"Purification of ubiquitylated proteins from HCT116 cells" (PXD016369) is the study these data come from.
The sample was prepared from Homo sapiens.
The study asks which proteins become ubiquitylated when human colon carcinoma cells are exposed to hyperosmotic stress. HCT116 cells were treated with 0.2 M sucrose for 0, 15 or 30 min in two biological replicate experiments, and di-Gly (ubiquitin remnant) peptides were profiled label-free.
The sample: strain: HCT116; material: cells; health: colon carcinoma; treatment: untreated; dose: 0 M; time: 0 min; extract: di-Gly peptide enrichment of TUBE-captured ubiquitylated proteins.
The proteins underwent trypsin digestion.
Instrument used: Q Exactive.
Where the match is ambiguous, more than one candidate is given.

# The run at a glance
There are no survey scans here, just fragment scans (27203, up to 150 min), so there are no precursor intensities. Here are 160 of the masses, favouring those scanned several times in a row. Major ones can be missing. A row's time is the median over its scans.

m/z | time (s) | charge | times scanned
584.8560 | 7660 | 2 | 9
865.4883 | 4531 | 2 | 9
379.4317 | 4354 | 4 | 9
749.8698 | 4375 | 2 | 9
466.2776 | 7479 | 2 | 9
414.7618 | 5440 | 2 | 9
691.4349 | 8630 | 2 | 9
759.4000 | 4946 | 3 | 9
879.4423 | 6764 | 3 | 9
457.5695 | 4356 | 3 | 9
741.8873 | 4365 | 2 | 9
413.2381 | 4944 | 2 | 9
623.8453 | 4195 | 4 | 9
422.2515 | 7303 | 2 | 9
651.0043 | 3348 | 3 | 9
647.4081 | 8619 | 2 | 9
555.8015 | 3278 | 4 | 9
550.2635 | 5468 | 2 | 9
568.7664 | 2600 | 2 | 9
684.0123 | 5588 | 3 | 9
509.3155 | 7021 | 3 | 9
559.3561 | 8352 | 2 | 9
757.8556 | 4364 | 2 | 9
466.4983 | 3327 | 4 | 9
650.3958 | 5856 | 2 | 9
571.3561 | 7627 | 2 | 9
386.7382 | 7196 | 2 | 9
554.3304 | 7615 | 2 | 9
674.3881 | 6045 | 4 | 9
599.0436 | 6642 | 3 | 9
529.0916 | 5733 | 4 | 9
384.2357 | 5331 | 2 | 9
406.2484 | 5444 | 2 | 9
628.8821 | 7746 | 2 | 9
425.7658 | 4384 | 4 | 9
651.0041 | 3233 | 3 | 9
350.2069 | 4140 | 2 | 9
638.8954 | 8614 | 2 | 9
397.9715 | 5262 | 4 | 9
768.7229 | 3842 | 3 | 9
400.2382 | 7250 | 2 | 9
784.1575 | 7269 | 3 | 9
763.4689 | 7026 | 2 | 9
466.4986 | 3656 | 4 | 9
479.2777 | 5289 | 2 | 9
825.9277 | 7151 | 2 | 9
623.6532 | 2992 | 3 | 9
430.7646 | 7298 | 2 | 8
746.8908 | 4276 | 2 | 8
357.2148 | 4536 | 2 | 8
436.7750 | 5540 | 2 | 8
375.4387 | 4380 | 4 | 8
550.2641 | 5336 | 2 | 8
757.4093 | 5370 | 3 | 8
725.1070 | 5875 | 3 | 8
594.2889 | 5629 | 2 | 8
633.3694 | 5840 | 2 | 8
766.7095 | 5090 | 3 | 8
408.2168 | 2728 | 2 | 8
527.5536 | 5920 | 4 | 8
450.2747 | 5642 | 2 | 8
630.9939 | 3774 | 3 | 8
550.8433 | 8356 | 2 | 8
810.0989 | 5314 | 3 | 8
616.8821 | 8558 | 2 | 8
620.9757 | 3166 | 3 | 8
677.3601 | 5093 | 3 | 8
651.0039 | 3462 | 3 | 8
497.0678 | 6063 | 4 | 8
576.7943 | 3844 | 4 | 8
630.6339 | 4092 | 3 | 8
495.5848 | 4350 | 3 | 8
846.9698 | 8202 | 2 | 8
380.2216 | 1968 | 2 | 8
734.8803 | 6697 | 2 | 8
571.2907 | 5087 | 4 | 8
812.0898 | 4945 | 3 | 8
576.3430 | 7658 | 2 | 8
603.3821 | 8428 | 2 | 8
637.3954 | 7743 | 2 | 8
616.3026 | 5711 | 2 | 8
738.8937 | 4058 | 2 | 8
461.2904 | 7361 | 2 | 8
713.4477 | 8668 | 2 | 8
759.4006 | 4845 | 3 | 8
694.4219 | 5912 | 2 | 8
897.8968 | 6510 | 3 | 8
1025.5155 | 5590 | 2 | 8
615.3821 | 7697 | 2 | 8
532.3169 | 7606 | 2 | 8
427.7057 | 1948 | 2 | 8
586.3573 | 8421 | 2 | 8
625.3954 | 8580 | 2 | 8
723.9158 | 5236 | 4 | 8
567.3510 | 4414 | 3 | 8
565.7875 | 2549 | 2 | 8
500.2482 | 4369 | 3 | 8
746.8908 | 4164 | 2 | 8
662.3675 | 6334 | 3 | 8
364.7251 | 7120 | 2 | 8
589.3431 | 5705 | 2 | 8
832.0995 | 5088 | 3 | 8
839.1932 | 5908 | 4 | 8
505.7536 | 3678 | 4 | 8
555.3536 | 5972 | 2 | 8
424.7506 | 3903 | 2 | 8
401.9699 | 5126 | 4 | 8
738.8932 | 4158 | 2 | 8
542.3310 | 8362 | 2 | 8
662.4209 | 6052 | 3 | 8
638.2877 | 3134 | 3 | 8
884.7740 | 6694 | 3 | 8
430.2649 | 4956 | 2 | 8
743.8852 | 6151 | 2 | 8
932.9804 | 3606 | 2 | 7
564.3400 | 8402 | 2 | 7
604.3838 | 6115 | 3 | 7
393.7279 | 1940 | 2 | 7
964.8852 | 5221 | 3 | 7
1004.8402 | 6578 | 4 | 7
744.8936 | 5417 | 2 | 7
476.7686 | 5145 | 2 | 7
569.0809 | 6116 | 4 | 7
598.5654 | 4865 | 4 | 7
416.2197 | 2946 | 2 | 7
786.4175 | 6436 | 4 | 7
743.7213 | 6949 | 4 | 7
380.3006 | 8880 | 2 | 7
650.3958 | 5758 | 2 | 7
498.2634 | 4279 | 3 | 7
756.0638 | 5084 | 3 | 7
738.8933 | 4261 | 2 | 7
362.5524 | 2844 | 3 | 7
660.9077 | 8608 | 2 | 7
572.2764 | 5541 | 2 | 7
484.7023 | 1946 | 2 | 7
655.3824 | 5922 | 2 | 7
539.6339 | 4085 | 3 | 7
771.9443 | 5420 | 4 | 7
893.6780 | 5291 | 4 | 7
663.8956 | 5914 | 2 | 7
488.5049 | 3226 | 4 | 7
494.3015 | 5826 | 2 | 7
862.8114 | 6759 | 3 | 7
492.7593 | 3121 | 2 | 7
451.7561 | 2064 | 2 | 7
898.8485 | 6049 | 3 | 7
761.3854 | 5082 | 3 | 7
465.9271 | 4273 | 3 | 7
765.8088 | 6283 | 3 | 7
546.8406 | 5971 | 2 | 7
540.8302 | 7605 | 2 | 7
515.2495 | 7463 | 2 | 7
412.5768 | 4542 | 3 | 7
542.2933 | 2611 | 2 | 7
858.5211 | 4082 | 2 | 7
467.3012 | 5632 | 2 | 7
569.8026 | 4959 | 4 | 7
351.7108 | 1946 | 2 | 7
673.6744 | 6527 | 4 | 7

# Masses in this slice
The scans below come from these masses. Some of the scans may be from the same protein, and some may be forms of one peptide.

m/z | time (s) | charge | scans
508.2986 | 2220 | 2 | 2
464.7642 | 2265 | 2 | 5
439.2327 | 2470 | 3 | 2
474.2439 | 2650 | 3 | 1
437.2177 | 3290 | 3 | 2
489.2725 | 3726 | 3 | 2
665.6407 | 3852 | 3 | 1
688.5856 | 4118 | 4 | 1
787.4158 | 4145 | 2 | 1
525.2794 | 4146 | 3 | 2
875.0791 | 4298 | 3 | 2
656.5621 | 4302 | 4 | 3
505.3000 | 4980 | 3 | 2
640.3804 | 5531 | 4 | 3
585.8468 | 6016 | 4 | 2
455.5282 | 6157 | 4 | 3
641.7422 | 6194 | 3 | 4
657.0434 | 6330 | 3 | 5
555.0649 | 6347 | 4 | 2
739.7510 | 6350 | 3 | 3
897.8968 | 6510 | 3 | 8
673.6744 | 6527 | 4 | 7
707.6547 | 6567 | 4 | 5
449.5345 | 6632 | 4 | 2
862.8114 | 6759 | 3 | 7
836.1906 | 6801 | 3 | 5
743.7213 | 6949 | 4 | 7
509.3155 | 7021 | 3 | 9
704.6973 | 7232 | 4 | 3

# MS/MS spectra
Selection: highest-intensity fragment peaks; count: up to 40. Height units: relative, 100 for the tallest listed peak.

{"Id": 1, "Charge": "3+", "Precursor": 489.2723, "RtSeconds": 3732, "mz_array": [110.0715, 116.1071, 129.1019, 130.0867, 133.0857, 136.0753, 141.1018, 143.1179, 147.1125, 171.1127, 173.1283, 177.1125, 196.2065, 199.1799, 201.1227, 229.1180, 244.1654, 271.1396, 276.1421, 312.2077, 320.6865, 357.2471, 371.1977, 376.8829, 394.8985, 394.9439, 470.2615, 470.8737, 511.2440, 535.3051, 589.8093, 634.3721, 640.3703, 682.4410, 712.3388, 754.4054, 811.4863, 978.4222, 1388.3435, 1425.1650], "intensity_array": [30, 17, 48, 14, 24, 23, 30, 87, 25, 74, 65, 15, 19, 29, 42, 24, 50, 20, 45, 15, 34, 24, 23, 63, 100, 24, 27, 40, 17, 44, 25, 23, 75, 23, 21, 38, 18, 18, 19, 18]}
Potential peptides: {"VAVEAK(gg)NPADLPK": 0.99}
From: Elongation factor 2 (EEF2, P13639)
Peak annotations:
m/z 129.1019: y1-18
m/z 130.0867: y1-17
m/z 143.1179: a2
m/z 147.1125: y1
m/z 171.1127: b2
m/z 244.1654: y2
m/z 320.6865: y6(2+)
m/z 357.2471: y3
m/z 470.2615: b5
m/z 589.8093: y10-18(2+)
m/z 640.3703: y6
m/z 754.4054: y7

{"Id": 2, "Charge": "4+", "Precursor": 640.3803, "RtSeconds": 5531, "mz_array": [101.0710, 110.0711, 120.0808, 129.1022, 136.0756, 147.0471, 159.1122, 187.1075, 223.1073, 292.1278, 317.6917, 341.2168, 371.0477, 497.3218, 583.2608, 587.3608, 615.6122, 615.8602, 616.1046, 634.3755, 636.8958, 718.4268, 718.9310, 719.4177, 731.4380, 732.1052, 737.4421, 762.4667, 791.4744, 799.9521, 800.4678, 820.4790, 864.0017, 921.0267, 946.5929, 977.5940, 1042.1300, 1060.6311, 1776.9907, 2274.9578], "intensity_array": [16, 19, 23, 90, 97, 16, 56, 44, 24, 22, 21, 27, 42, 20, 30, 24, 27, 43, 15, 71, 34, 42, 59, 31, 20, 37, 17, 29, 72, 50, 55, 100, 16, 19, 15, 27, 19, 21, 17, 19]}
Potential peptides: {"VSYQKLLKYYVLNALKHRPPK": 0.99}
From: Pre-mRNA-processing-splicing factor 8 (PRPF8, Q6P2Q9)
Peak annotations:
m/z 101.0710: imm. Q
m/z 110.0711: imm. H
m/z 129.1022: y1-18
m/z 136.0756: imm. Y
m/z 159.1122: a2
m/z 187.1075: b2
m/z 292.1278: int YQ
m/z 317.6917: y5(2+)
m/z 341.2168: y3
m/z 497.3218: y4
m/z 587.3608: y10(2+)
m/z 615.6122: y20(4+)
m/z 615.8602: y20(4+) iso1
m/z 634.3755: y5
m/z 636.8958: y11(2+)
m/z 718.4268: y12(2+)
m/z 718.9310: y12(2+) iso1
m/z 762.4667: y6
m/z 791.4744: y19(3+)
m/z 799.9521: y13(2+)
m/z 820.4790: y20(3+)
m/z 864.0017: y14(2+)
m/z 946.5929: y8
m/z 1060.6311: y9

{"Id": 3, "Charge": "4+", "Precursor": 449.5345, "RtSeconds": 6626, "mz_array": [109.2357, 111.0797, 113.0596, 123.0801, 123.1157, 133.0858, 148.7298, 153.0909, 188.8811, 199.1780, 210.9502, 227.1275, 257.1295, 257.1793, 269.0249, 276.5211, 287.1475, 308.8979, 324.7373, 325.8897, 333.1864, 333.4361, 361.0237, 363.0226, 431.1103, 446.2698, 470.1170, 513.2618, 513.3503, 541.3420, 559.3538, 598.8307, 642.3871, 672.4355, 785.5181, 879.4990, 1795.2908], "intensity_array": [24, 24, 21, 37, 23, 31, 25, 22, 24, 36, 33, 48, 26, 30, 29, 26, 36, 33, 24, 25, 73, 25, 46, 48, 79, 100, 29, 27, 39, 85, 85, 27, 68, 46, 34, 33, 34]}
Potential peptides: {"LRASITPGTILIILTGR": 0.90}
From: Large ribosomal subunit protein eL6 (RPL6, Q02878)
Peak annotations:
m/z 333.1864: y3
m/z 446.2698: y4
m/z 513.3503: a5
m/z 541.3420: b5
m/z 559.3538: y5
m/z 642.3871: b6
m/z 672.4355: y6
m/z 785.5181: y7
m/z 879.4990: b9-18

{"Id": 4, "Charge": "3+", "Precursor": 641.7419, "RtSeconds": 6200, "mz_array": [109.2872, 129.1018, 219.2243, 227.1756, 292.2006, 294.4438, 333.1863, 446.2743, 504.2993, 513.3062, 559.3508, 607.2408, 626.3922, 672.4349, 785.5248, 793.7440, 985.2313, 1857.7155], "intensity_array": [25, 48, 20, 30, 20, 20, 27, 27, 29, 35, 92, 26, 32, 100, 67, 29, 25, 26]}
Compared with scan 3, the neutral mass is about 128.09 Da heavier. Shared peaks include that scan's y3, y4, y5, y6 and y7.
Potential peptides: {"KLRASITPGTILIILTGR": 0.90}
From: Large ribosomal subunit protein eL6 (RPL6, Q02878)
Peak annotations:
m/z 227.1756: int IL
m/z 333.1863: y3
m/z 446.2743: y4
m/z 504.2993: b10-18(2+)
m/z 513.3062: b10(2+)
m/z 559.3508: y5
m/z 626.3922: b12(2+)
m/z 672.4349: y6
m/z 785.5248: y7

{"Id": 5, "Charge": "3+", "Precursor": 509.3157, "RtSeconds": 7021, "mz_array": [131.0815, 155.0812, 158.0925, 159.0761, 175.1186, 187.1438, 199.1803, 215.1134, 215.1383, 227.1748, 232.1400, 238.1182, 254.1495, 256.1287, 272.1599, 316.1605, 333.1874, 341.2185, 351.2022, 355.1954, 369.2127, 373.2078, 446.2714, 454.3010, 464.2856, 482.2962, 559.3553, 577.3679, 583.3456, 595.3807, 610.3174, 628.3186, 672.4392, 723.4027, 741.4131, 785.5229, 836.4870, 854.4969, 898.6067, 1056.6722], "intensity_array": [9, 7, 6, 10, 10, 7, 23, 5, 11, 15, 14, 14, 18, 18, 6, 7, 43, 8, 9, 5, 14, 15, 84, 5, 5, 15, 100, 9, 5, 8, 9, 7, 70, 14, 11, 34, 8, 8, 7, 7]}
Against scan 3, the neutral mass is about 269.18 Da lighter. Shared peaks include scan 3's y3, y4, y5, y6 and y7. Shifted by that mass: that scan's b5 to 272.1599 (b3 here), b6 to 373.2078 (b4 here).
Potential peptides: {"ASITPGTILIILTGR": 0.99}
From: Large ribosomal subunit protein eL6 (RPL6, Q02878)
Peak annotations:
m/z 131.0815: a2
m/z 155.0812: int PG
m/z 158.0925: y1-17
m/z 159.0761: b2
m/z 175.1186: y1
m/z 187.1438: int IT-28
m/z 199.1803: int IL-28
m/z 215.1134: y2-17
m/z 215.1383: int IT
m/z 227.1748: int IL
m/z 232.1400: y2
m/z 238.1182: int TPG-18
m/z 254.1495: b3-18
m/z 256.1287: int TPG
m/z 272.1599: b3
m/z 316.1605: y3-17
m/z 333.1874: y3
m/z 355.1954: b4-18
m/z 369.2127: int ITPG
m/z 373.2078: b4
m/z 446.2714: y4
m/z 482.2962: int PGTIL
m/z 559.3553: y5
m/z 577.3679: y11(2+)
m/z 595.3807: int PGTILI
m/z 610.3174: b7-18
m/z 672.4392: y6
m/z 723.4027: b8-18
m/z 741.4131: b8
m/z 785.5229: y7
m/z 836.4870: b9-18
m/z 854.4969: b9
m/z 898.6067: y8
m/z 1056.6722: y10

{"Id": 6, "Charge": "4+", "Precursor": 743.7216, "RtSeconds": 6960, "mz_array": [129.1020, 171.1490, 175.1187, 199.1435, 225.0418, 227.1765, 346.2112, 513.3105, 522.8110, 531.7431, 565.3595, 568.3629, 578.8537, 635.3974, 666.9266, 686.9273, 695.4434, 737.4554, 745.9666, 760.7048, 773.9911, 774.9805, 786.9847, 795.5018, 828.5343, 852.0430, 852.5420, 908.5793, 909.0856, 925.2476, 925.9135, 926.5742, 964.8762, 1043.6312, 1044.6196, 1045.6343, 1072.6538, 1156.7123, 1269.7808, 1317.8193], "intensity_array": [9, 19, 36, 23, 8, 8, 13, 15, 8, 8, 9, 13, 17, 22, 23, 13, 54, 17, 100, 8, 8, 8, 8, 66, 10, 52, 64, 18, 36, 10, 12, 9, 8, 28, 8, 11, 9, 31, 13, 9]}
Potential peptides: {"VVFLKQLASGLLLVTGPLVLNRVPLRR": 0.90}
From: Large ribosomal subunit protein eL6 (RPL6, Q02878)
Peak annotations:
m/z 171.1490: a2
m/z 175.1187: y1
m/z 199.1435: b2
m/z 227.1765: int LL
m/z 346.2112: b3
m/z 513.3105: b10-18(2+)
m/z 568.3629: y15(3+)
m/z 578.8537: b11(2+)
m/z 635.3974: b12(2+)
m/z 666.9266: y11(2+)
m/z 686.9273: y12-17(2+)
m/z 695.4434: y12(2+)
m/z 737.4554: y13-17(2+)
m/z 745.9666: y13(2+)
m/z 786.9847: y14-17(2+)
m/z 795.5018: y14(2+)
m/z 828.5343: b7
m/z 852.0430: y15(2+)
m/z 852.5420: y15(2+) iso1
m/z 908.5793: y16(2+)
m/z 909.0856: y16(2+) iso1
m/z 925.2476: y25(3+)
m/z 1043.6312: b10
m/z 1156.7123: b11
m/z 1269.7808: b12

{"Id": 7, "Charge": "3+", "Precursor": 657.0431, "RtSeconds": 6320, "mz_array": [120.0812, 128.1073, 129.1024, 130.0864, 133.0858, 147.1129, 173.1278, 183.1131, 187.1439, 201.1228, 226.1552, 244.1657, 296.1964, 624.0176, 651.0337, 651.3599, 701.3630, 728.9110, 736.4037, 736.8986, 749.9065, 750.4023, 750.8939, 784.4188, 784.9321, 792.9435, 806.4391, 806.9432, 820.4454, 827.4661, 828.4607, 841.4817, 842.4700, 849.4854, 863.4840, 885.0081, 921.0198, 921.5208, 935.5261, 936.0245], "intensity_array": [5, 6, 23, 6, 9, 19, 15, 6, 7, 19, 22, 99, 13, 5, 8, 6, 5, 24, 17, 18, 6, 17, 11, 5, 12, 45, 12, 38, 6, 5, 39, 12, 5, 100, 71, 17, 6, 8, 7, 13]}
Potential peptides: {"VTLVK(gg)VGGEVVIEC(cam)KPK": 0.60, "VTLVKVGGEVVIEC(cam)K(gg)PK": 0.30}
Localization is not certain.
From: Contactin-4 (CNTN4, Q8IWV2)
Peak annotations for the leading candidate:
m/z 129.1024: y1-18
m/z 130.0864: y1-17
m/z 147.1129: y1
m/z 173.1278: a2
m/z 183.1131: b2-18
m/z 201.1228: b2
m/z 226.1552: y2-18
m/z 244.1657: y2
m/z 296.1964: b3-18
m/z 624.0176: y16(3+)
m/z 651.0337: p-18(3+)
m/z 828.4607: y14(2+)
m/z 863.4840: b15(2+)
m/z 885.0081: y15(2+)
m/z 935.5261: y16(2+)
m/z 936.0245: y16(2+) iso1

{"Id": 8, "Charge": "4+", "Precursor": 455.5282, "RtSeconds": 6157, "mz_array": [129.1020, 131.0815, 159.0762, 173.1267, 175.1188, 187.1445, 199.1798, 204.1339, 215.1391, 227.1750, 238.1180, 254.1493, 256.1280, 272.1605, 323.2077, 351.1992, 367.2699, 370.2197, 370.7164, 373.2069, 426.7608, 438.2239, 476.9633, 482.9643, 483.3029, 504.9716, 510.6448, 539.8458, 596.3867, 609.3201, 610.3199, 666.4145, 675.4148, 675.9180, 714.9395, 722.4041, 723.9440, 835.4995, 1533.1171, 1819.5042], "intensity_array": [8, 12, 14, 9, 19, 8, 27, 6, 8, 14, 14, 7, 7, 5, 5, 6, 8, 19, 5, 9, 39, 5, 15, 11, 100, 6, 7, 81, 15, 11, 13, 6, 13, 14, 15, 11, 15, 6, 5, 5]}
Compared with scan 5, the neutral mass is about 293.16 Da heavier. Shared peaks include that scan's b2, b3, b4 and y1. Moved by the same mass, divided by the ion's charge: that scan's y11(2+) to 723.9440 (y13(2+) here).
Potential peptides: {"ASITPGTILIILTGRHR": 0.99}
From: Large ribosomal subunit protein eL6 (RPL6, Q02878)
Peak annotations:
m/z 131.0815: a2
m/z 159.0762: b2
m/z 175.1188: y1
m/z 187.1445: int IT-28
m/z 199.1798: int IL-28
m/z 215.1391: int IT
m/z 227.1750: int IL
m/z 238.1180: int TPG-18
m/z 254.1493: b3-18
m/z 256.1280: int TPG
m/z 272.1605: b3
m/z 370.2197: y6(2+)
m/z 373.2069: b4
m/z 426.7608: y7(2+)
m/z 482.9643: y13(3+)
m/z 483.3029: y8(2+)
m/z 539.8458: y9(2+)
m/z 596.3867: y10(2+)
m/z 609.3201: y5-17
m/z 610.3199: b7-18
m/z 666.4145: y12-18(2+)
m/z 675.4148: y12(2+)
m/z 675.9180: y12(2+) iso1
m/z 714.9395: y13-18(2+)
m/z 722.4041: y6-17
m/z 723.9440: y13(2+)

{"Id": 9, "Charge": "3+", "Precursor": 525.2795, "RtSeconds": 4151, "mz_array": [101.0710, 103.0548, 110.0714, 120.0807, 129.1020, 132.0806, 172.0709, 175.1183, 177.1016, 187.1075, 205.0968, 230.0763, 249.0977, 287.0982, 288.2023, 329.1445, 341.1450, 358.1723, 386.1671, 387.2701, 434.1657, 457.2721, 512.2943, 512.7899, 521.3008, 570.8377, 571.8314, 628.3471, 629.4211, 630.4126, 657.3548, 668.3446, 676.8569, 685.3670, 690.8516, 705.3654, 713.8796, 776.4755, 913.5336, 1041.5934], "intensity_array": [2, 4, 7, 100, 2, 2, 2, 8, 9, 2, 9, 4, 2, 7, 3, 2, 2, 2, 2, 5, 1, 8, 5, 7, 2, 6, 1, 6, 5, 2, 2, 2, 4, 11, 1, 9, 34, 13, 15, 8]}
Potential peptides: {"FGNDVQHFK(gg)VLR": 0.99}
From: Growth factor receptor-bound protein 2 (GRB2, P62993)
Peak annotations:
m/z 101.0710: imm. Q
m/z 110.0714: imm. H
m/z 120.0807: imm. F
m/z 172.0709: int GN
m/z 175.1183: y1
m/z 177.1016: a2
m/z 205.0968: b2
m/z 230.0763: int ND
m/z 287.0982: int GND
m/z 288.2023: y2
m/z 329.1445: int NDV
m/z 386.1671: int GNDV
m/z 387.2701: y3
m/z 434.1657: b4
m/z 457.2721: y6(2+)
m/z 512.7899: y7-17(2+)
m/z 521.3008: y7(2+)
m/z 570.8377: y8(2+)
m/z 628.3471: y9(2+)
m/z 676.8569: y10-17(2+)
m/z 685.3670: y10(2+)
m/z 705.3654: y11-17(2+)
m/z 713.8796: y11(2+)
m/z 776.4755: y5
m/z 913.5336: y6
m/z 1041.5934: y7

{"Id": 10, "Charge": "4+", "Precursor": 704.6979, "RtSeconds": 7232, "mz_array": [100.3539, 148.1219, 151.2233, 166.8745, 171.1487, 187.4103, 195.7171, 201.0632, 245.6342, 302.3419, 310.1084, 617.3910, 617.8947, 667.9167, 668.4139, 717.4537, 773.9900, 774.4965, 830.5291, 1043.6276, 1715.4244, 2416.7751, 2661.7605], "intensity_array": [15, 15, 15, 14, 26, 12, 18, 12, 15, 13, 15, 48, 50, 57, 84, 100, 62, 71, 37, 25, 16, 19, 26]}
Against scan 6, the neutral mass is about 156.09 Da lighter. Recurring here: that scan's b10. Moved by the same mass, divided by the ion's charge: that scan's y12(2+) to 617.3910 (y11(2+) here), y13(2+) to 667.9167 (y12(2+) here), y14(2+) to 717.4537 (y13(2+) here), y15(2+) to 773.9900 (y14(2+) here), y16(2+) to 830.5291 (y15(2+) here).
Potential peptides: {"VVFLKQLASGLLLVTGPLVLNRVPLR": 0.60}
From: Large ribosomal subunit protein eL6 (RPL6, Q02878), if the peptide is right
Peak annotations:
m/z 171.1487: a2
m/z 617.3910: y11(2+)
m/z 617.8947: y11(2+) iso1
m/z 667.9167: y12(2+)
m/z 668.4139: y12(2+) iso1
m/z 717.4537: y13(2+)
m/z 773.9900: y14(2+)
m/z 774.4965: y14(2+) iso1
m/z 830.5291: y15(2+)
m/z 1043.6276: b10

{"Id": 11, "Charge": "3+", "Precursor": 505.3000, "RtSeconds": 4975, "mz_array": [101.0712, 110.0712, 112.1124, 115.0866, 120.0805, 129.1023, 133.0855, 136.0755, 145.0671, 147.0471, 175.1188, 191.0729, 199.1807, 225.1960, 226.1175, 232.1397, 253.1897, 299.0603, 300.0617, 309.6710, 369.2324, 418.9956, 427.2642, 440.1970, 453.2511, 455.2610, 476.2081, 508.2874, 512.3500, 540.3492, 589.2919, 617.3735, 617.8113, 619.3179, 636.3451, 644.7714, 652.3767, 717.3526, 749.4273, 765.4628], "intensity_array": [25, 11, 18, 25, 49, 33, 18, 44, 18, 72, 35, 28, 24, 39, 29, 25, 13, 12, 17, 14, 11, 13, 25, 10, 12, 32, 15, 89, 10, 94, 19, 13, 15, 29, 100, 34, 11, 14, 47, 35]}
Potential peptides: {"IK(gg)AIPQLQGYLR": 0.99}
From: Large ribosomal subunit protein eL6 (RPL6, Q02878)
Peak annotations:
m/z 101.0712: imm. Q
m/z 136.0755: imm. Y
m/z 175.1188: y1
m/z 226.1175: int PQ
m/z 427.2642: b3
m/z 508.2874: y4
m/z 540.3492: b4
m/z 619.3179: y5-17
m/z 636.3451: y5
m/z 749.4273: y6
m/z 765.4628: b6

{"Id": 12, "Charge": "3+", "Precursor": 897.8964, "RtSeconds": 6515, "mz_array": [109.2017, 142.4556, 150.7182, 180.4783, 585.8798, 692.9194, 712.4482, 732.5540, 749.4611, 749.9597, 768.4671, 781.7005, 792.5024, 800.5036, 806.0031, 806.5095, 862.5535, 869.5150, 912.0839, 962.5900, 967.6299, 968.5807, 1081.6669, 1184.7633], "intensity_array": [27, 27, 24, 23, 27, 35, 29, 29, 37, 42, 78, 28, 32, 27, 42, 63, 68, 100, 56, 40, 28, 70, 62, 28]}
Potential peptides: {"GKRVVFLKQLASGLLLVTGPLVLNR": 0.90}
From: Large ribosomal subunit protein eL6 (RPL6, Q02878)
Peak annotations:
m/z 692.9194: b13(2+)
m/z 749.4611: b14(2+)
m/z 749.9597: b14(2+) iso1
m/z 768.4671: y7
m/z 800.5036: b7
m/z 806.0031: b15(2+)
m/z 806.5095: b15(2+) iso1
m/z 869.5150: y8
m/z 912.0839: b17(2+)
m/z 968.5807: y9
m/z 1081.6669: y10

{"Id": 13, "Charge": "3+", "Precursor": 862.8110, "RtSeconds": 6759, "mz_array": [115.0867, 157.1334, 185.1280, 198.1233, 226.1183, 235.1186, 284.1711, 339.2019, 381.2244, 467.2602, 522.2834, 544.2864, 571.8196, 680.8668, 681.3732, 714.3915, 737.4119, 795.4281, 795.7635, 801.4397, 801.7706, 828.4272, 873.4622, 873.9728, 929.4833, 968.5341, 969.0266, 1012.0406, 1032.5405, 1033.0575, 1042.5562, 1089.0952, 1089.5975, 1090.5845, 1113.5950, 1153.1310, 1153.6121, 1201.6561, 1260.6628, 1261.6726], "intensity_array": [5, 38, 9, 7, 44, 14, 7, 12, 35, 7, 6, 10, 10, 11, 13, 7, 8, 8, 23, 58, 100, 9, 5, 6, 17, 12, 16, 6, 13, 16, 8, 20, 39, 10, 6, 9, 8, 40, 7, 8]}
Potential peptides: {"AIPQLQGYLRSVFALTNGIYPHK": 0.99}
From: Large ribosomal subunit protein eL6 (RPL6, Q02878)
Peak annotations:
m/z 157.1334: a2
m/z 185.1280: b2
m/z 284.1711: y2
m/z 339.2019: int IPQ
m/z 381.2244: y3
m/z 467.2602: int PQLQ
m/z 544.2864: y4
m/z 714.3915: y6
m/z 737.4119: b13(2+)
m/z 801.4397: y21(3+)
m/z 801.7706: y21(3+) iso1
m/z 828.4272: y7
m/z 929.4833: y8
m/z 968.5341: y17(2+)
m/z 1032.5405: y18(2+)
m/z 1042.5562: y9
m/z 1089.0952: y19(2+)
m/z 1089.5975: y19(2+) iso1
m/z 1113.5950: y10
m/z 1153.1310: y20(2+)
m/z 1201.6561: y21(2+)
m/z 1260.6628: y11
m/z 1261.6726: y11 iso1

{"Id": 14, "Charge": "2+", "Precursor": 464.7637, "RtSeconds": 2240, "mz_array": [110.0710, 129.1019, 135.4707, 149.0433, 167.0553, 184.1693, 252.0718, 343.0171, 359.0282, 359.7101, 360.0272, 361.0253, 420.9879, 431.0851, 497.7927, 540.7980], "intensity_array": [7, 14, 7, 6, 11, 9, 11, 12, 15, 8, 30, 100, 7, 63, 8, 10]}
Potential peptides: unassigned

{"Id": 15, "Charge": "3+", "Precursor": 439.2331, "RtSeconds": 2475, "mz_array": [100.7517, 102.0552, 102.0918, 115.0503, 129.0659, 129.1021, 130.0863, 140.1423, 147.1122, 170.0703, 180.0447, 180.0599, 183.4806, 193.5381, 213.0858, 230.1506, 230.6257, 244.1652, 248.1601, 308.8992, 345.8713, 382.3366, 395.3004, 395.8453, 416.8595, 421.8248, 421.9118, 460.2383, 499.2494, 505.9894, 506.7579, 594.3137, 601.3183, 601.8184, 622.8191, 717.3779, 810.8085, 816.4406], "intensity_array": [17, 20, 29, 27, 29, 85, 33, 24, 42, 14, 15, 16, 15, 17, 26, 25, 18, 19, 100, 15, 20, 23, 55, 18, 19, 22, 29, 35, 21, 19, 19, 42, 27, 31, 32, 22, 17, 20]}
Potential peptides: {"AGEK(gg)VEKPDTK": 0.98}
From: Large ribosomal subunit protein eL6 (RPL6, Q02878)
Peak annotations:
m/z 102.0552: imm. E
m/z 129.0659: b2
m/z 129.1021: y1-18
m/z 130.0863: y1-17
m/z 147.1122: y1
m/z 230.1506: y2-18
m/z 230.6257: y4(2+)
m/z 248.1601: y2
m/z 460.2383: y4
m/z 594.3137: y9(2+)
m/z 622.8191: y10(2+)
m/z 717.3779: y6
m/z 816.4406: y7

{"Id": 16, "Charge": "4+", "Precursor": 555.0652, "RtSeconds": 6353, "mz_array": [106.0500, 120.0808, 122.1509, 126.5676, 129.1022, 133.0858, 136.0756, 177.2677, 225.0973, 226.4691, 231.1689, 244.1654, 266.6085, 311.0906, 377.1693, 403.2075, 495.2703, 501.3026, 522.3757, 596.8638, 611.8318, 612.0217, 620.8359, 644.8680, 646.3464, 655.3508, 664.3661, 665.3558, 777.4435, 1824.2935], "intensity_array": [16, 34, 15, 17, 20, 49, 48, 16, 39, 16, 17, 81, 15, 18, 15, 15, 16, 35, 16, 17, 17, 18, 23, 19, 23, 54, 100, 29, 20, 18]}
Potential peptides: {"SHGVLGLYRGLSSLLYGSIPK": 0.90}
From: Tricarboxylate transport protein, mitochondrial (SLC25A1, P53007)
Peak annotations:
m/z 129.1022: y1-18
m/z 136.0756: imm. Y
m/z 225.0973: b2
m/z 244.1654: y2
m/z 501.3026: y5
m/z 611.8318: b12-18(2+)
m/z 620.8359: b12(2+)
m/z 646.3464: y6-18
m/z 655.3508: b13-18(2+)
m/z 664.3661: b7
m/z 777.4435: y7

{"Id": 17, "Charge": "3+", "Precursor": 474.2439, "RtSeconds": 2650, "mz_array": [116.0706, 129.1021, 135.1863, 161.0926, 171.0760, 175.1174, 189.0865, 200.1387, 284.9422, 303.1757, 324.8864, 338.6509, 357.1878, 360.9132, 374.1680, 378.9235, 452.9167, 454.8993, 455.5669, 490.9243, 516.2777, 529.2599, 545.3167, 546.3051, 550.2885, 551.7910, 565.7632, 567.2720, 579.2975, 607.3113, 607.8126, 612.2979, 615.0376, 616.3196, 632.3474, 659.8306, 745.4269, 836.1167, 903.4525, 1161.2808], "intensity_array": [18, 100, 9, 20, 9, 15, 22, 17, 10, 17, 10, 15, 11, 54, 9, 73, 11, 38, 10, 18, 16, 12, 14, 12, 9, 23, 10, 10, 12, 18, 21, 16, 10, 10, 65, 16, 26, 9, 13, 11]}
Potential peptides: {"AKAEEM(ox)LSK(gg)QR": 0.99}
From: Growth factor receptor-bound protein 2 (GRB2, P62993)
Peak annotations:
m/z 175.1174: y1
m/z 200.1387: b2
m/z 303.1757: y2
m/z 338.6509: b6(2+)
m/z 529.2599: b5
m/z 545.3167: y3
m/z 567.2720: y8-17(2+)
m/z 612.2979: b6-64
m/z 632.3474: y4
m/z 745.4269: y5

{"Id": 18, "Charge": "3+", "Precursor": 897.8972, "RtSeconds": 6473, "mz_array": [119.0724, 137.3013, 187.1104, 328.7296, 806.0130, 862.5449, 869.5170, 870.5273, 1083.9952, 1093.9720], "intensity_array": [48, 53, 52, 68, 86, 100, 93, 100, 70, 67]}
Potential peptides: {"GKRVVFLKQLASGLLLVTGPLVLNR": 0.60}
From: Large ribosomal subunit protein eL6 (RPL6, Q02878), if the peptide is right
Peak annotations:
m/z 806.0130: b15(2+)
m/z 862.5449: b16(2+)
m/z 869.5170: y8
m/z 870.5273: y8 iso1

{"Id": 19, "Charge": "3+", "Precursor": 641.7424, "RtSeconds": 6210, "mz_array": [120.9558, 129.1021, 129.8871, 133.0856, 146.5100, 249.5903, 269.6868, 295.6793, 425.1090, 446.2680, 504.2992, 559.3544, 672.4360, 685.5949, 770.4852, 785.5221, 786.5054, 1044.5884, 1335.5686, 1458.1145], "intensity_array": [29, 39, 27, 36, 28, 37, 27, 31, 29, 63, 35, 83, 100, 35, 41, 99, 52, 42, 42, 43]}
The same precursor as scan 4 and at about the same time. The peaks in common include scan 4's y4, y5, y6 and y7.
Potential peptides: {"KLRASITPGTILIILTGR": 0.90}
From: Large ribosomal subunit protein eL6 (RPL6, Q02878)
Peak annotations:
m/z 446.2680: y4
m/z 504.2992: b10-18(2+)
m/z 559.3544: y5
m/z 672.4360: y6
m/z 770.4852: b7
m/z 785.5221: y7

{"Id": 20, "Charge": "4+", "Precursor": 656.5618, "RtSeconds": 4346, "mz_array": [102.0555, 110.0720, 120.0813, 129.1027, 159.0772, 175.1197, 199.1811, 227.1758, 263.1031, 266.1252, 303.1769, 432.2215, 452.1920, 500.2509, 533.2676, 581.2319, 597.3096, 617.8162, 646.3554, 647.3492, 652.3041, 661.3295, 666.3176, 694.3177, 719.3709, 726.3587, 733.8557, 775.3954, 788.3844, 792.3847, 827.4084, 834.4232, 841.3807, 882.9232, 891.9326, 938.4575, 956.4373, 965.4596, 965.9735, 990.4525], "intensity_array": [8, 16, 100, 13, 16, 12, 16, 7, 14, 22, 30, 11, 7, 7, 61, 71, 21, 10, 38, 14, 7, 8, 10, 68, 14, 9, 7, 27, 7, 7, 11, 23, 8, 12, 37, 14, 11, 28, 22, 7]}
Potential peptides: {"HQEGEIFDTEK(gg)EKYEITEQR": 0.55, "HQEGEIFDTEKEK(gg)YEITEQR": 0.40}
Localization is not certain.
From: Large ribosomal subunit protein eL6 (RPL6, Q02878)
Peak annotations for the leading candidate:
m/z 102.0555: imm. E
m/z 110.0720: imm. H
m/z 120.0813: imm. F
m/z 175.1197: y1
m/z 263.1031: int FD
m/z 266.1252: b2
m/z 303.1769: y2
m/z 432.2215: y3
m/z 452.1920: b4
m/z 533.2676: y4
m/z 581.2319: b5
m/z 646.3554: y5
m/z 652.3041: p-17(4+)
m/z 666.3176: a6
m/z 694.3177: b6
m/z 719.3709: y10(2+)
m/z 775.3954: y6
m/z 834.4232: y12(2+)
m/z 841.3807: b7
m/z 882.9232: y13-18(2+)
m/z 891.9326: y13(2+)
m/z 938.4575: y7
m/z 965.4596: y14(2+)

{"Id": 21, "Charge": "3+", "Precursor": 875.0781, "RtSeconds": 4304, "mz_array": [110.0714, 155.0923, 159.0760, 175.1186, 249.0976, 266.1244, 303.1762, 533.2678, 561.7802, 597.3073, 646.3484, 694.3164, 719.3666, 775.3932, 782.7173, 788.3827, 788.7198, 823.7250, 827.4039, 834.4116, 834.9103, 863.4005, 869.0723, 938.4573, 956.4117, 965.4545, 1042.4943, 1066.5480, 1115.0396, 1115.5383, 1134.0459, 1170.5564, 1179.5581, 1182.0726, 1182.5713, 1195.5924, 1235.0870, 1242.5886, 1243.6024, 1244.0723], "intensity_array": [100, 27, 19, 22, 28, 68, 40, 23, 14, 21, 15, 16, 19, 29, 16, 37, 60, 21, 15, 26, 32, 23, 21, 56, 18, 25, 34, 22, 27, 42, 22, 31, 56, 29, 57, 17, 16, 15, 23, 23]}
Potential peptides: {"HQEGEIFDTEK(gg)EKYEITEQR": 0.99}
From: Large ribosomal subunit protein eL6 (RPL6, Q02878)
Peak annotations:
m/z 110.0714: imm. H
m/z 175.1186: y1
m/z 249.0976: b2-17
m/z 266.1244: b2
m/z 303.1762: y2
m/z 533.2678: y4
m/z 646.3484: y5
m/z 694.3164: b6
m/z 719.3666: y10(2+)
m/z 775.3932: y6
m/z 834.4116: y12(2+)
m/z 834.9103: y12(2+) iso1
m/z 869.0723: p-18(3+)
m/z 938.4573: y7
m/z 956.4117: b8
m/z 965.4545: y14(2+)
m/z 1066.5480: y8
m/z 1115.0396: y17(2+)
m/z 1115.5383: y17(2+) iso1
m/z 1170.5564: y18-18(2+)
m/z 1179.5581: y18(2+)
m/z 1195.5924: y9
m/z 1235.0870: y19-17(2+)
m/z 1243.6024: y19(2+)

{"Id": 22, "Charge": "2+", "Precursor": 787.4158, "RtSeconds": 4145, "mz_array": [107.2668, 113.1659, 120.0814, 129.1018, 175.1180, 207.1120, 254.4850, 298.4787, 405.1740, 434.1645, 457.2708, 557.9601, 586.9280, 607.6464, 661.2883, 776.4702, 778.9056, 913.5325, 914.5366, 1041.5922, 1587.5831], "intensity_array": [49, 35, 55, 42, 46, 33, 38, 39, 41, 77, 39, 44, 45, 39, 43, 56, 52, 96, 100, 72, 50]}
Same neutral mass as scan 9, at another charge and at about the same time. The peaks in common include scan 9's b4, y1, y5, y6, y6(2+) and y7.
Potential peptides: {"FGNDVQHFK(gg)VLR": 0.90}
From: Growth factor receptor-bound protein 2 (GRB2, P62993)
Peak annotations:
m/z 120.0814: imm. F
m/z 175.1180: y1
m/z 434.1645: b4
m/z 457.2708: y6(2+)
m/z 661.2883: b6
m/z 776.4702: y5
m/z 778.9056: p-17(2+)
m/z 913.5325: y6
m/z 914.5366: y6 iso1
m/z 1041.5922: y7

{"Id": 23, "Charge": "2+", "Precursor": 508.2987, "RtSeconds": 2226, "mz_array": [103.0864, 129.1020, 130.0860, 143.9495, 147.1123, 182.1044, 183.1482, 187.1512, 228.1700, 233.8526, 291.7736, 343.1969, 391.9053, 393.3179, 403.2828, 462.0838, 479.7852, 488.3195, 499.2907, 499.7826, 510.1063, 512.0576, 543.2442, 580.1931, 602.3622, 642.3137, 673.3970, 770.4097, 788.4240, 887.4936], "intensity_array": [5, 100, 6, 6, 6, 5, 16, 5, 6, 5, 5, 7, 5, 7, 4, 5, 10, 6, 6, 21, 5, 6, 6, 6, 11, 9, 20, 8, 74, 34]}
Potential peptides: {"KVDAGGK(gg)VK": 0.99}
From: Large ribosomal subunit protein eL6 (RPL6, Q02878)
Peak annotations:
m/z 129.1020: y1-18
m/z 130.0860: y1-17
m/z 147.1123: y1
m/z 228.1700: b2
m/z 343.1969: b3
m/z 488.3195: y3
m/z 499.2907: p-18(2+)
m/z 499.7826: p-17(2+)
m/z 602.3622: y5
m/z 673.3970: y6
m/z 770.4097: b7
m/z 788.4240: y7
m/z 887.4936: y8

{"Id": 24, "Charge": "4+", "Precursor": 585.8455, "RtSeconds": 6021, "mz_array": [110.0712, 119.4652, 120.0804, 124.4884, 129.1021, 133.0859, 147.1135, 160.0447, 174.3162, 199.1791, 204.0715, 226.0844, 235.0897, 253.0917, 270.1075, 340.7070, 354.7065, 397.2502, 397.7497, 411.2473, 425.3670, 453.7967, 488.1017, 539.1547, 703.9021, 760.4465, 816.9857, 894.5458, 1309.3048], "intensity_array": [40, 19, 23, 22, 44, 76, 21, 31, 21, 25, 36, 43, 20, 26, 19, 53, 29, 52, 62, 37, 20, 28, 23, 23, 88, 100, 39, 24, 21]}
Potential peptides: {"HDTKLLILALERLKEAYSVK": 0.90}
From: Pre-mRNA-processing-splicing factor 8 (PRPF8, Q6P2Q9)
Peak annotations:
m/z 110.0712: imm. H
m/z 129.1021: y1-18
m/z 147.1135: y1
m/z 253.0917: b2
m/z 354.7065: b6(2+)
m/z 411.2473: b7(2+)
m/z 703.9021: y12(2+)
m/z 760.4465: y13(2+)
m/z 816.9857: y14(2+)

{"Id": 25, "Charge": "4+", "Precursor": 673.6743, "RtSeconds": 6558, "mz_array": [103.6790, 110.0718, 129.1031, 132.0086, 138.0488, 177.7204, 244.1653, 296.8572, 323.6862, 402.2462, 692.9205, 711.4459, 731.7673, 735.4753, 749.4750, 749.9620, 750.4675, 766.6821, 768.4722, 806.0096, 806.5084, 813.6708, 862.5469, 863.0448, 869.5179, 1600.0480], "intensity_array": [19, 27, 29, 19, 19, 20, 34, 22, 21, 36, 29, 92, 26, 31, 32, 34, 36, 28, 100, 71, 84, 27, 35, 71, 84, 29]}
Same neutral mass as scan 12, in a different charge state. Recurring here: scan 12's b13(2+), b14(2+), b15(2+), y7 and y8.
Potential peptides: {"GKRVVFLKQLASGLLLVTGPLVLNR": 0.90}
From: Large ribosomal subunit protein eL6 (RPL6, Q02878)
Peak annotations:
m/z 402.2462: y3
m/z 692.9205: b13(2+)
m/z 711.4459: y6
m/z 749.4750: b14(2+)
m/z 768.4722: y7
m/z 806.0096: b15(2+)
m/z 806.5084: b15(2+) iso1
m/z 862.5469: b16(2+)
m/z 863.0448: b16(2+) iso1
m/z 869.5179: y8

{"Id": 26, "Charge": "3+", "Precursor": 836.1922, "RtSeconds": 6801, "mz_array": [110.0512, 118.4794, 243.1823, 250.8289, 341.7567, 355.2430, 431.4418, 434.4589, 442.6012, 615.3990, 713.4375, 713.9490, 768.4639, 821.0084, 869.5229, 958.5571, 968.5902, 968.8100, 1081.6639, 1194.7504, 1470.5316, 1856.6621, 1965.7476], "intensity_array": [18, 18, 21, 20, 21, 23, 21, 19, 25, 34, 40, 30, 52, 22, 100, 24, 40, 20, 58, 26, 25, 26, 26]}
Relative to scan 12, the neutral mass is about 185.11 Da lighter. The peaks in common include scan 12's y7, y8, y9 and y10. Shifted by that mass, divided by the ion's charge: that scan's b7 to 615.3990 (b5 here), b15(2+) to 713.4375 (b13(2+) here).
Potential peptides: {"RVVFLKQLASGLLLVTGPLVLNR": 0.90}
From: Large ribosomal subunit protein eL6 (RPL6, Q02878)
Peak annotations:
m/z 355.2430: b3
m/z 615.3990: b5
m/z 713.4375: b13(2+)
m/z 768.4639: y7
m/z 869.5229: y8
m/z 968.5902: y9
m/z 1081.6639: y10
m/z 1194.7504: y11

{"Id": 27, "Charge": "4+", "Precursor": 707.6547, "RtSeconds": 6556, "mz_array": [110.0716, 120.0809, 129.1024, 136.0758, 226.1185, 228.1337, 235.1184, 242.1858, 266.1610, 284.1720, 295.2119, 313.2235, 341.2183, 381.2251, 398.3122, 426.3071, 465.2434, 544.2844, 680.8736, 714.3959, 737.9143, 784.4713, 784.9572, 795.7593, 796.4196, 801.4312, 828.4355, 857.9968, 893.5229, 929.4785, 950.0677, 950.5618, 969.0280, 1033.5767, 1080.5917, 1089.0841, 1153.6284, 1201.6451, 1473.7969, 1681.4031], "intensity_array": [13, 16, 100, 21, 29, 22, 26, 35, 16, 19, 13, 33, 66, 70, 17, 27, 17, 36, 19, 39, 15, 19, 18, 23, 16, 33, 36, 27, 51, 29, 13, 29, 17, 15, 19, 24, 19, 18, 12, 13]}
Compared with scan 13, the neutral mass is about 241.18 Da heavier. The peaks in common include scan 13's y3, y4, y6, y7, y8, y19(2+), y21(2+) and y21(3+). Shifted by that mass, divided by the ion's charge: that scan's b2 to 426.3071 (b4 here), b13(2+) to 857.9968 (b15(2+) here).
Potential peptides: {"IKAIPQLQGYLRSVFALTNGIYPHK": 0.99}
From: Large ribosomal subunit protein eL6 (RPL6, Q02878)
Peak annotations:
m/z 110.0716: imm. H
m/z 120.0809: imm. F
m/z 129.1024: y1-18
m/z 136.0758: imm. Y
m/z 226.1185: int PQ
m/z 235.1184: int PH
m/z 242.1858: b2
m/z 266.1610: y2-18
m/z 284.1720: y2
m/z 295.2119: b3-18
m/z 313.2235: b3
m/z 381.2251: y3
m/z 398.3122: a4
m/z 426.3071: b4
m/z 465.2434: y8(2+)
m/z 544.2844: y4
m/z 714.3959: y6
m/z 784.4713: b14(2+)
m/z 801.4312: y21(3+)
m/z 828.4355: y7
m/z 857.9968: b15(2+)
m/z 893.5229: b16(2+)
m/z 929.4785: y8
m/z 950.0677: b17(2+)
m/z 950.5618: b17(2+) iso1
m/z 1080.5917: y19-17(2+)
m/z 1089.0841: y19(2+)
m/z 1201.6451: y21(2+)

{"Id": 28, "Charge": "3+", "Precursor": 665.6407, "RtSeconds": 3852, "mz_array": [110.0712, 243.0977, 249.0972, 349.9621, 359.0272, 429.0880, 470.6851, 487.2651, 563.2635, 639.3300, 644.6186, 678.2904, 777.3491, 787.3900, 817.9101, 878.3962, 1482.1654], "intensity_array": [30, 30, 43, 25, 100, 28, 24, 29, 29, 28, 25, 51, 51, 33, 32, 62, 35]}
Potential peptides: {"ELHFSNM(ox)K(gg)TVDC(cam)VER": 0.90}
From: Pleckstrin homology-like domain family A member 1 (PHLDA1, Q8WV24)
Peak annotations:
m/z 110.0712: imm. H
m/z 563.2635: y4
m/z 678.2904: y5
m/z 777.3491: y6
m/z 878.3962: y7

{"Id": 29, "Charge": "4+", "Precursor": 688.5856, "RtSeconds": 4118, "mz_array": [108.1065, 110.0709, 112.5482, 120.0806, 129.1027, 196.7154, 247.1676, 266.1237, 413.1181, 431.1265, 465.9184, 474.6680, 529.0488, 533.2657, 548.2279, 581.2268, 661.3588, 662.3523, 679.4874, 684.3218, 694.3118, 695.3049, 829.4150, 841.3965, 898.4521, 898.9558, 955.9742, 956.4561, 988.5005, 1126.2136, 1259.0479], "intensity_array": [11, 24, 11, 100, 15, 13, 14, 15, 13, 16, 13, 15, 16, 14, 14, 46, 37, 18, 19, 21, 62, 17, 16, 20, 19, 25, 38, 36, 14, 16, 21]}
Against scan 21, this peptide measures about 128.10 Da heavier. Recurring here: that scan's b2 and b6. Shifted by that mass, divided by the ion's charge: scan 21's y4 to 661.3588 (y5 here), y12(2+) to 898.4521 (y13(2+) here).
Potential peptides: {"HQEGEIFDTEK(gg)EKYEITEQRK": 0.65, "HQEGEIFDTEKEK(gg)YEITEQRK": 0.20}
Localization is not certain.
From: Large ribosomal subunit protein eL6 (RPL6, Q02878)
Peak annotations for the leading candidate:
m/z 110.0709: imm. H
m/z 120.0806: imm. F
m/z 129.1027: y1-18
m/z 266.1237: b2
m/z 581.2268: b5
m/z 661.3588: y5
m/z 662.3523: y10(2+)
m/z 684.3218: p-17(4+)
m/z 694.3118: b6
m/z 829.4150: y19(3+)
m/z 841.3965: b7
m/z 898.4521: y13(2+)
m/z 898.9558: y13(2+) iso1
m/z 955.9742: y14(2+)

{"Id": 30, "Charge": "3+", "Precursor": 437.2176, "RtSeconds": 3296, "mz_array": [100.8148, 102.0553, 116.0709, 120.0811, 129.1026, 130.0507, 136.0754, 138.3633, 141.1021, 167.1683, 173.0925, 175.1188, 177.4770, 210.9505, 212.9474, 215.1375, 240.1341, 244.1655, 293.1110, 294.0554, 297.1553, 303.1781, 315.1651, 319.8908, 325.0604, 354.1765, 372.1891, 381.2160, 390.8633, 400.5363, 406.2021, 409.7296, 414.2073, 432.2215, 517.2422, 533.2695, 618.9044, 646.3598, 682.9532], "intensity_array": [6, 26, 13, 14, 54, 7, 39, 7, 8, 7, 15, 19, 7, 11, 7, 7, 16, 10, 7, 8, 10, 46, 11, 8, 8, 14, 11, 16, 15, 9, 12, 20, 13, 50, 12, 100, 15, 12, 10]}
Relative to scan 21, the neutral mass is about 1313.58 Da lighter. The peaks in common include that scan's y1, y2, y4 and y5.
Potential peptides: {"EK(gg)YEITEQR": 0.99}
From: Large ribosomal subunit protein eL6 (RPL6, Q02878)
Peak annotations:
m/z 102.0553: a1
m/z 136.0754: imm. Y
m/z 175.1188: y1
m/z 215.1375: int IT
m/z 303.1781: y2
m/z 315.1651: y5-17(2+)
m/z 354.1765: b2-18
m/z 372.1891: b2
m/z 414.2073: y3-18
m/z 432.2215: y3
m/z 517.2422: b3-18
m/z 533.2695: y4
m/z 646.3598: y5

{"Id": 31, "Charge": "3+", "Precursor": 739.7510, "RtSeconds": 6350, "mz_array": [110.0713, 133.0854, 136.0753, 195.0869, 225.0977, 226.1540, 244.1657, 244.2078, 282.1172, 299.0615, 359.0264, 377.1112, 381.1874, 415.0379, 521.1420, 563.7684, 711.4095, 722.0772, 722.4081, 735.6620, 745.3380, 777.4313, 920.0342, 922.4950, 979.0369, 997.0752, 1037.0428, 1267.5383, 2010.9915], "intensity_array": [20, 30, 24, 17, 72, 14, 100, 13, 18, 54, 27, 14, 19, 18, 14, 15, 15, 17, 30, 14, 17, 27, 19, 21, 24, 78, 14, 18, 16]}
Potential peptides: {"SHGVLGLYRGLSSLLYGSIPK": 0.90}
From: Tricarboxylate transport protein, mitochondrial (SLC25A1, P53007)
Peak annotations:
m/z 110.0713: imm. H
m/z 136.0753: imm. Y
m/z 195.0869: int HG
m/z 225.0977: b2
m/z 226.1540: y2-18
m/z 244.1657: y2
m/z 282.1172: b3
m/z 381.1874: b4
m/z 922.4950: b18-17(2+)
m/z 979.0369: b19-17(2+)
m/z 997.0752: y19(2+)

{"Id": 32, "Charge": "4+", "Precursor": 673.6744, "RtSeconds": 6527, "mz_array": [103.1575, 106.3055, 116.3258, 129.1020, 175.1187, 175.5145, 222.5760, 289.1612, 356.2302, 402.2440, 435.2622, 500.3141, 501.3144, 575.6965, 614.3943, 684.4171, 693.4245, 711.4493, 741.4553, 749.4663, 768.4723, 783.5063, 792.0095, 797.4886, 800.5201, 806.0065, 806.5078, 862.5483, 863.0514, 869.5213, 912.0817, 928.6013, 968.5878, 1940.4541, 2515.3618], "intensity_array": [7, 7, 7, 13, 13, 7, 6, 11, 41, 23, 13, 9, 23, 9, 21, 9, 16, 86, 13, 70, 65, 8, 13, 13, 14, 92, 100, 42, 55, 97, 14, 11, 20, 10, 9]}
The same precursor as scan 25. Recurring here: scan 25's b14(2+), b15(2+), b16(2+), y3, y6, y7 and y8.
Potential peptides: {"GKRVVFLKQLASGLLLVTGPLVLNR": 0.98}
From: Large ribosomal subunit protein eL6 (RPL6, Q02878)
Peak annotations:
m/z 175.1187: y1
m/z 289.1612: y2
m/z 356.2302: y6(2+)
m/z 402.2440: y3
m/z 435.2622: y8(2+)
m/z 501.3144: y4
m/z 614.3943: y5
m/z 684.4171: b13-17(2+)
m/z 693.4245: b20(3+)
m/z 711.4493: y6
m/z 749.4663: b14(2+)
m/z 768.4723: y7
m/z 797.4886: b15-17(2+)
m/z 800.5201: b7
m/z 806.0065: b15(2+)
m/z 806.5078: b15(2+) iso1
m/z 862.5483: b16(2+)
m/z 863.0514: b16(2+) iso1
m/z 869.5213: y8
m/z 912.0817: b17(2+)
m/z 928.6013: b8
m/z 968.5878: y9

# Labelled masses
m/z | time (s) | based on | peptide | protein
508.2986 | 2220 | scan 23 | KVDAGGK(gg)VK | RPL6
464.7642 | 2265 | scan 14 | unassigned | -
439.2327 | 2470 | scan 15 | AGEK(gg)VEKPDTK | RPL6
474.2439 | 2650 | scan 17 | AKAEEM(ox)LSK(gg)QR | GRB2
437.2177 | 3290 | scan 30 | EK(gg)YEITEQR | RPL6
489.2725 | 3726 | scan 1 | VAVEAK(gg)NPADLPK | EEF2
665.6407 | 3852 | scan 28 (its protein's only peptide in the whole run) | ELHFSNM(ox)K(gg)TVDC(cam)VER | PHLDA1 (rests on one peptide)
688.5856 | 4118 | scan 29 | HQEGEIFDTEK(gg)EKYEITEQRK (site uncertain) | RPL6
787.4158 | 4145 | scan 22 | FGNDVQHFK(gg)VLR | GRB2
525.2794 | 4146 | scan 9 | FGNDVQHFK(gg)VLR | GRB2
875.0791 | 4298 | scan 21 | HQEGEIFDTEK(gg)EKYEITEQR | RPL6
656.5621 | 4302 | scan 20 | HQEGEIFDTEK(gg)EKYEITEQR (site uncertain) | RPL6
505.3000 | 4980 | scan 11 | IK(gg)AIPQLQGYLR | RPL6
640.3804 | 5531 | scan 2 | VSYQKLLKYYVLNALKHRPPK | PRPF8
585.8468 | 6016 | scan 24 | HDTKLLILALERLKEAYSVK | PRPF8
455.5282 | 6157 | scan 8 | ASITPGTILIILTGRHR | RPL6
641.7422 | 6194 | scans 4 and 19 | KLRASITPGTILIILTGR | RPL6
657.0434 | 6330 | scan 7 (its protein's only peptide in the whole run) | VTLVK(gg)VGGEVVIEC(cam)KPK (site uncertain) | CNTN4 (rests on one peptide)
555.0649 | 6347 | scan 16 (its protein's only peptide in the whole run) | SHGVLGLYRGLSSLLYGSIPK | SLC25A1 (rests on one peptide)
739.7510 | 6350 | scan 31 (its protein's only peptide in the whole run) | SHGVLGLYRGLSSLLYGSIPK | SLC25A1 (rests on one peptide)
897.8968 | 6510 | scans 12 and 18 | GKRVVFLKQLASGLLLVTGPLVLNR | RPL6
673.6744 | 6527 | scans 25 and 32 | GKRVVFLKQLASGLLLVTGPLVLNR | RPL6
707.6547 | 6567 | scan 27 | IKAIPQLQGYLRSVFALTNGIYPHK | RPL6
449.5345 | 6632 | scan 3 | LRASITPGTILIILTGR | RPL6
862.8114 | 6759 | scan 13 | AIPQLQGYLRSVFALTNGIYPHK | RPL6
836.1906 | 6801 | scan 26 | RVVFLKQLASGLLLVTGPLVLNR | RPL6
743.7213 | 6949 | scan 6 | VVFLKQLASGLLLVTGPLVLNRVPLRR | RPL6
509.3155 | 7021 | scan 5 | ASITPGTILIILTGR | RPL6
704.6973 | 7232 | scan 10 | VVFLKQLASGLLLVTGPLVLNRVPLR (uncertain) | RPL6, if the peptide is right

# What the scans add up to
- Scans 2 and 24: 2 peptides of Pre-mRNA-processing-splicing factor 8 (PRPF8, Q6P2Q9). These scans cover residues 445-465 and 834-853 of its 2335 residues.
- Scans 3, 4, 5, 6, 8, 11, 12, 13, 15, 19, 20, 21, 23, 25, 26, 27, 29, 30 and 32: 15 peptides of Large ribosomal subunit protein eL6 (RPL6, Q02878). These scans cover residues 2-12, 20-28, 139-188, 227-247 and 261-285 of its 288 residues. Scans 10 and 18 may belong here too.
- Scans 9, 17 and 22: 2 peptides of Growth factor receptor-bound protein 2 (GRB2, P62993). These scans cover residues 68-78 and 101-112 of its 217 residues.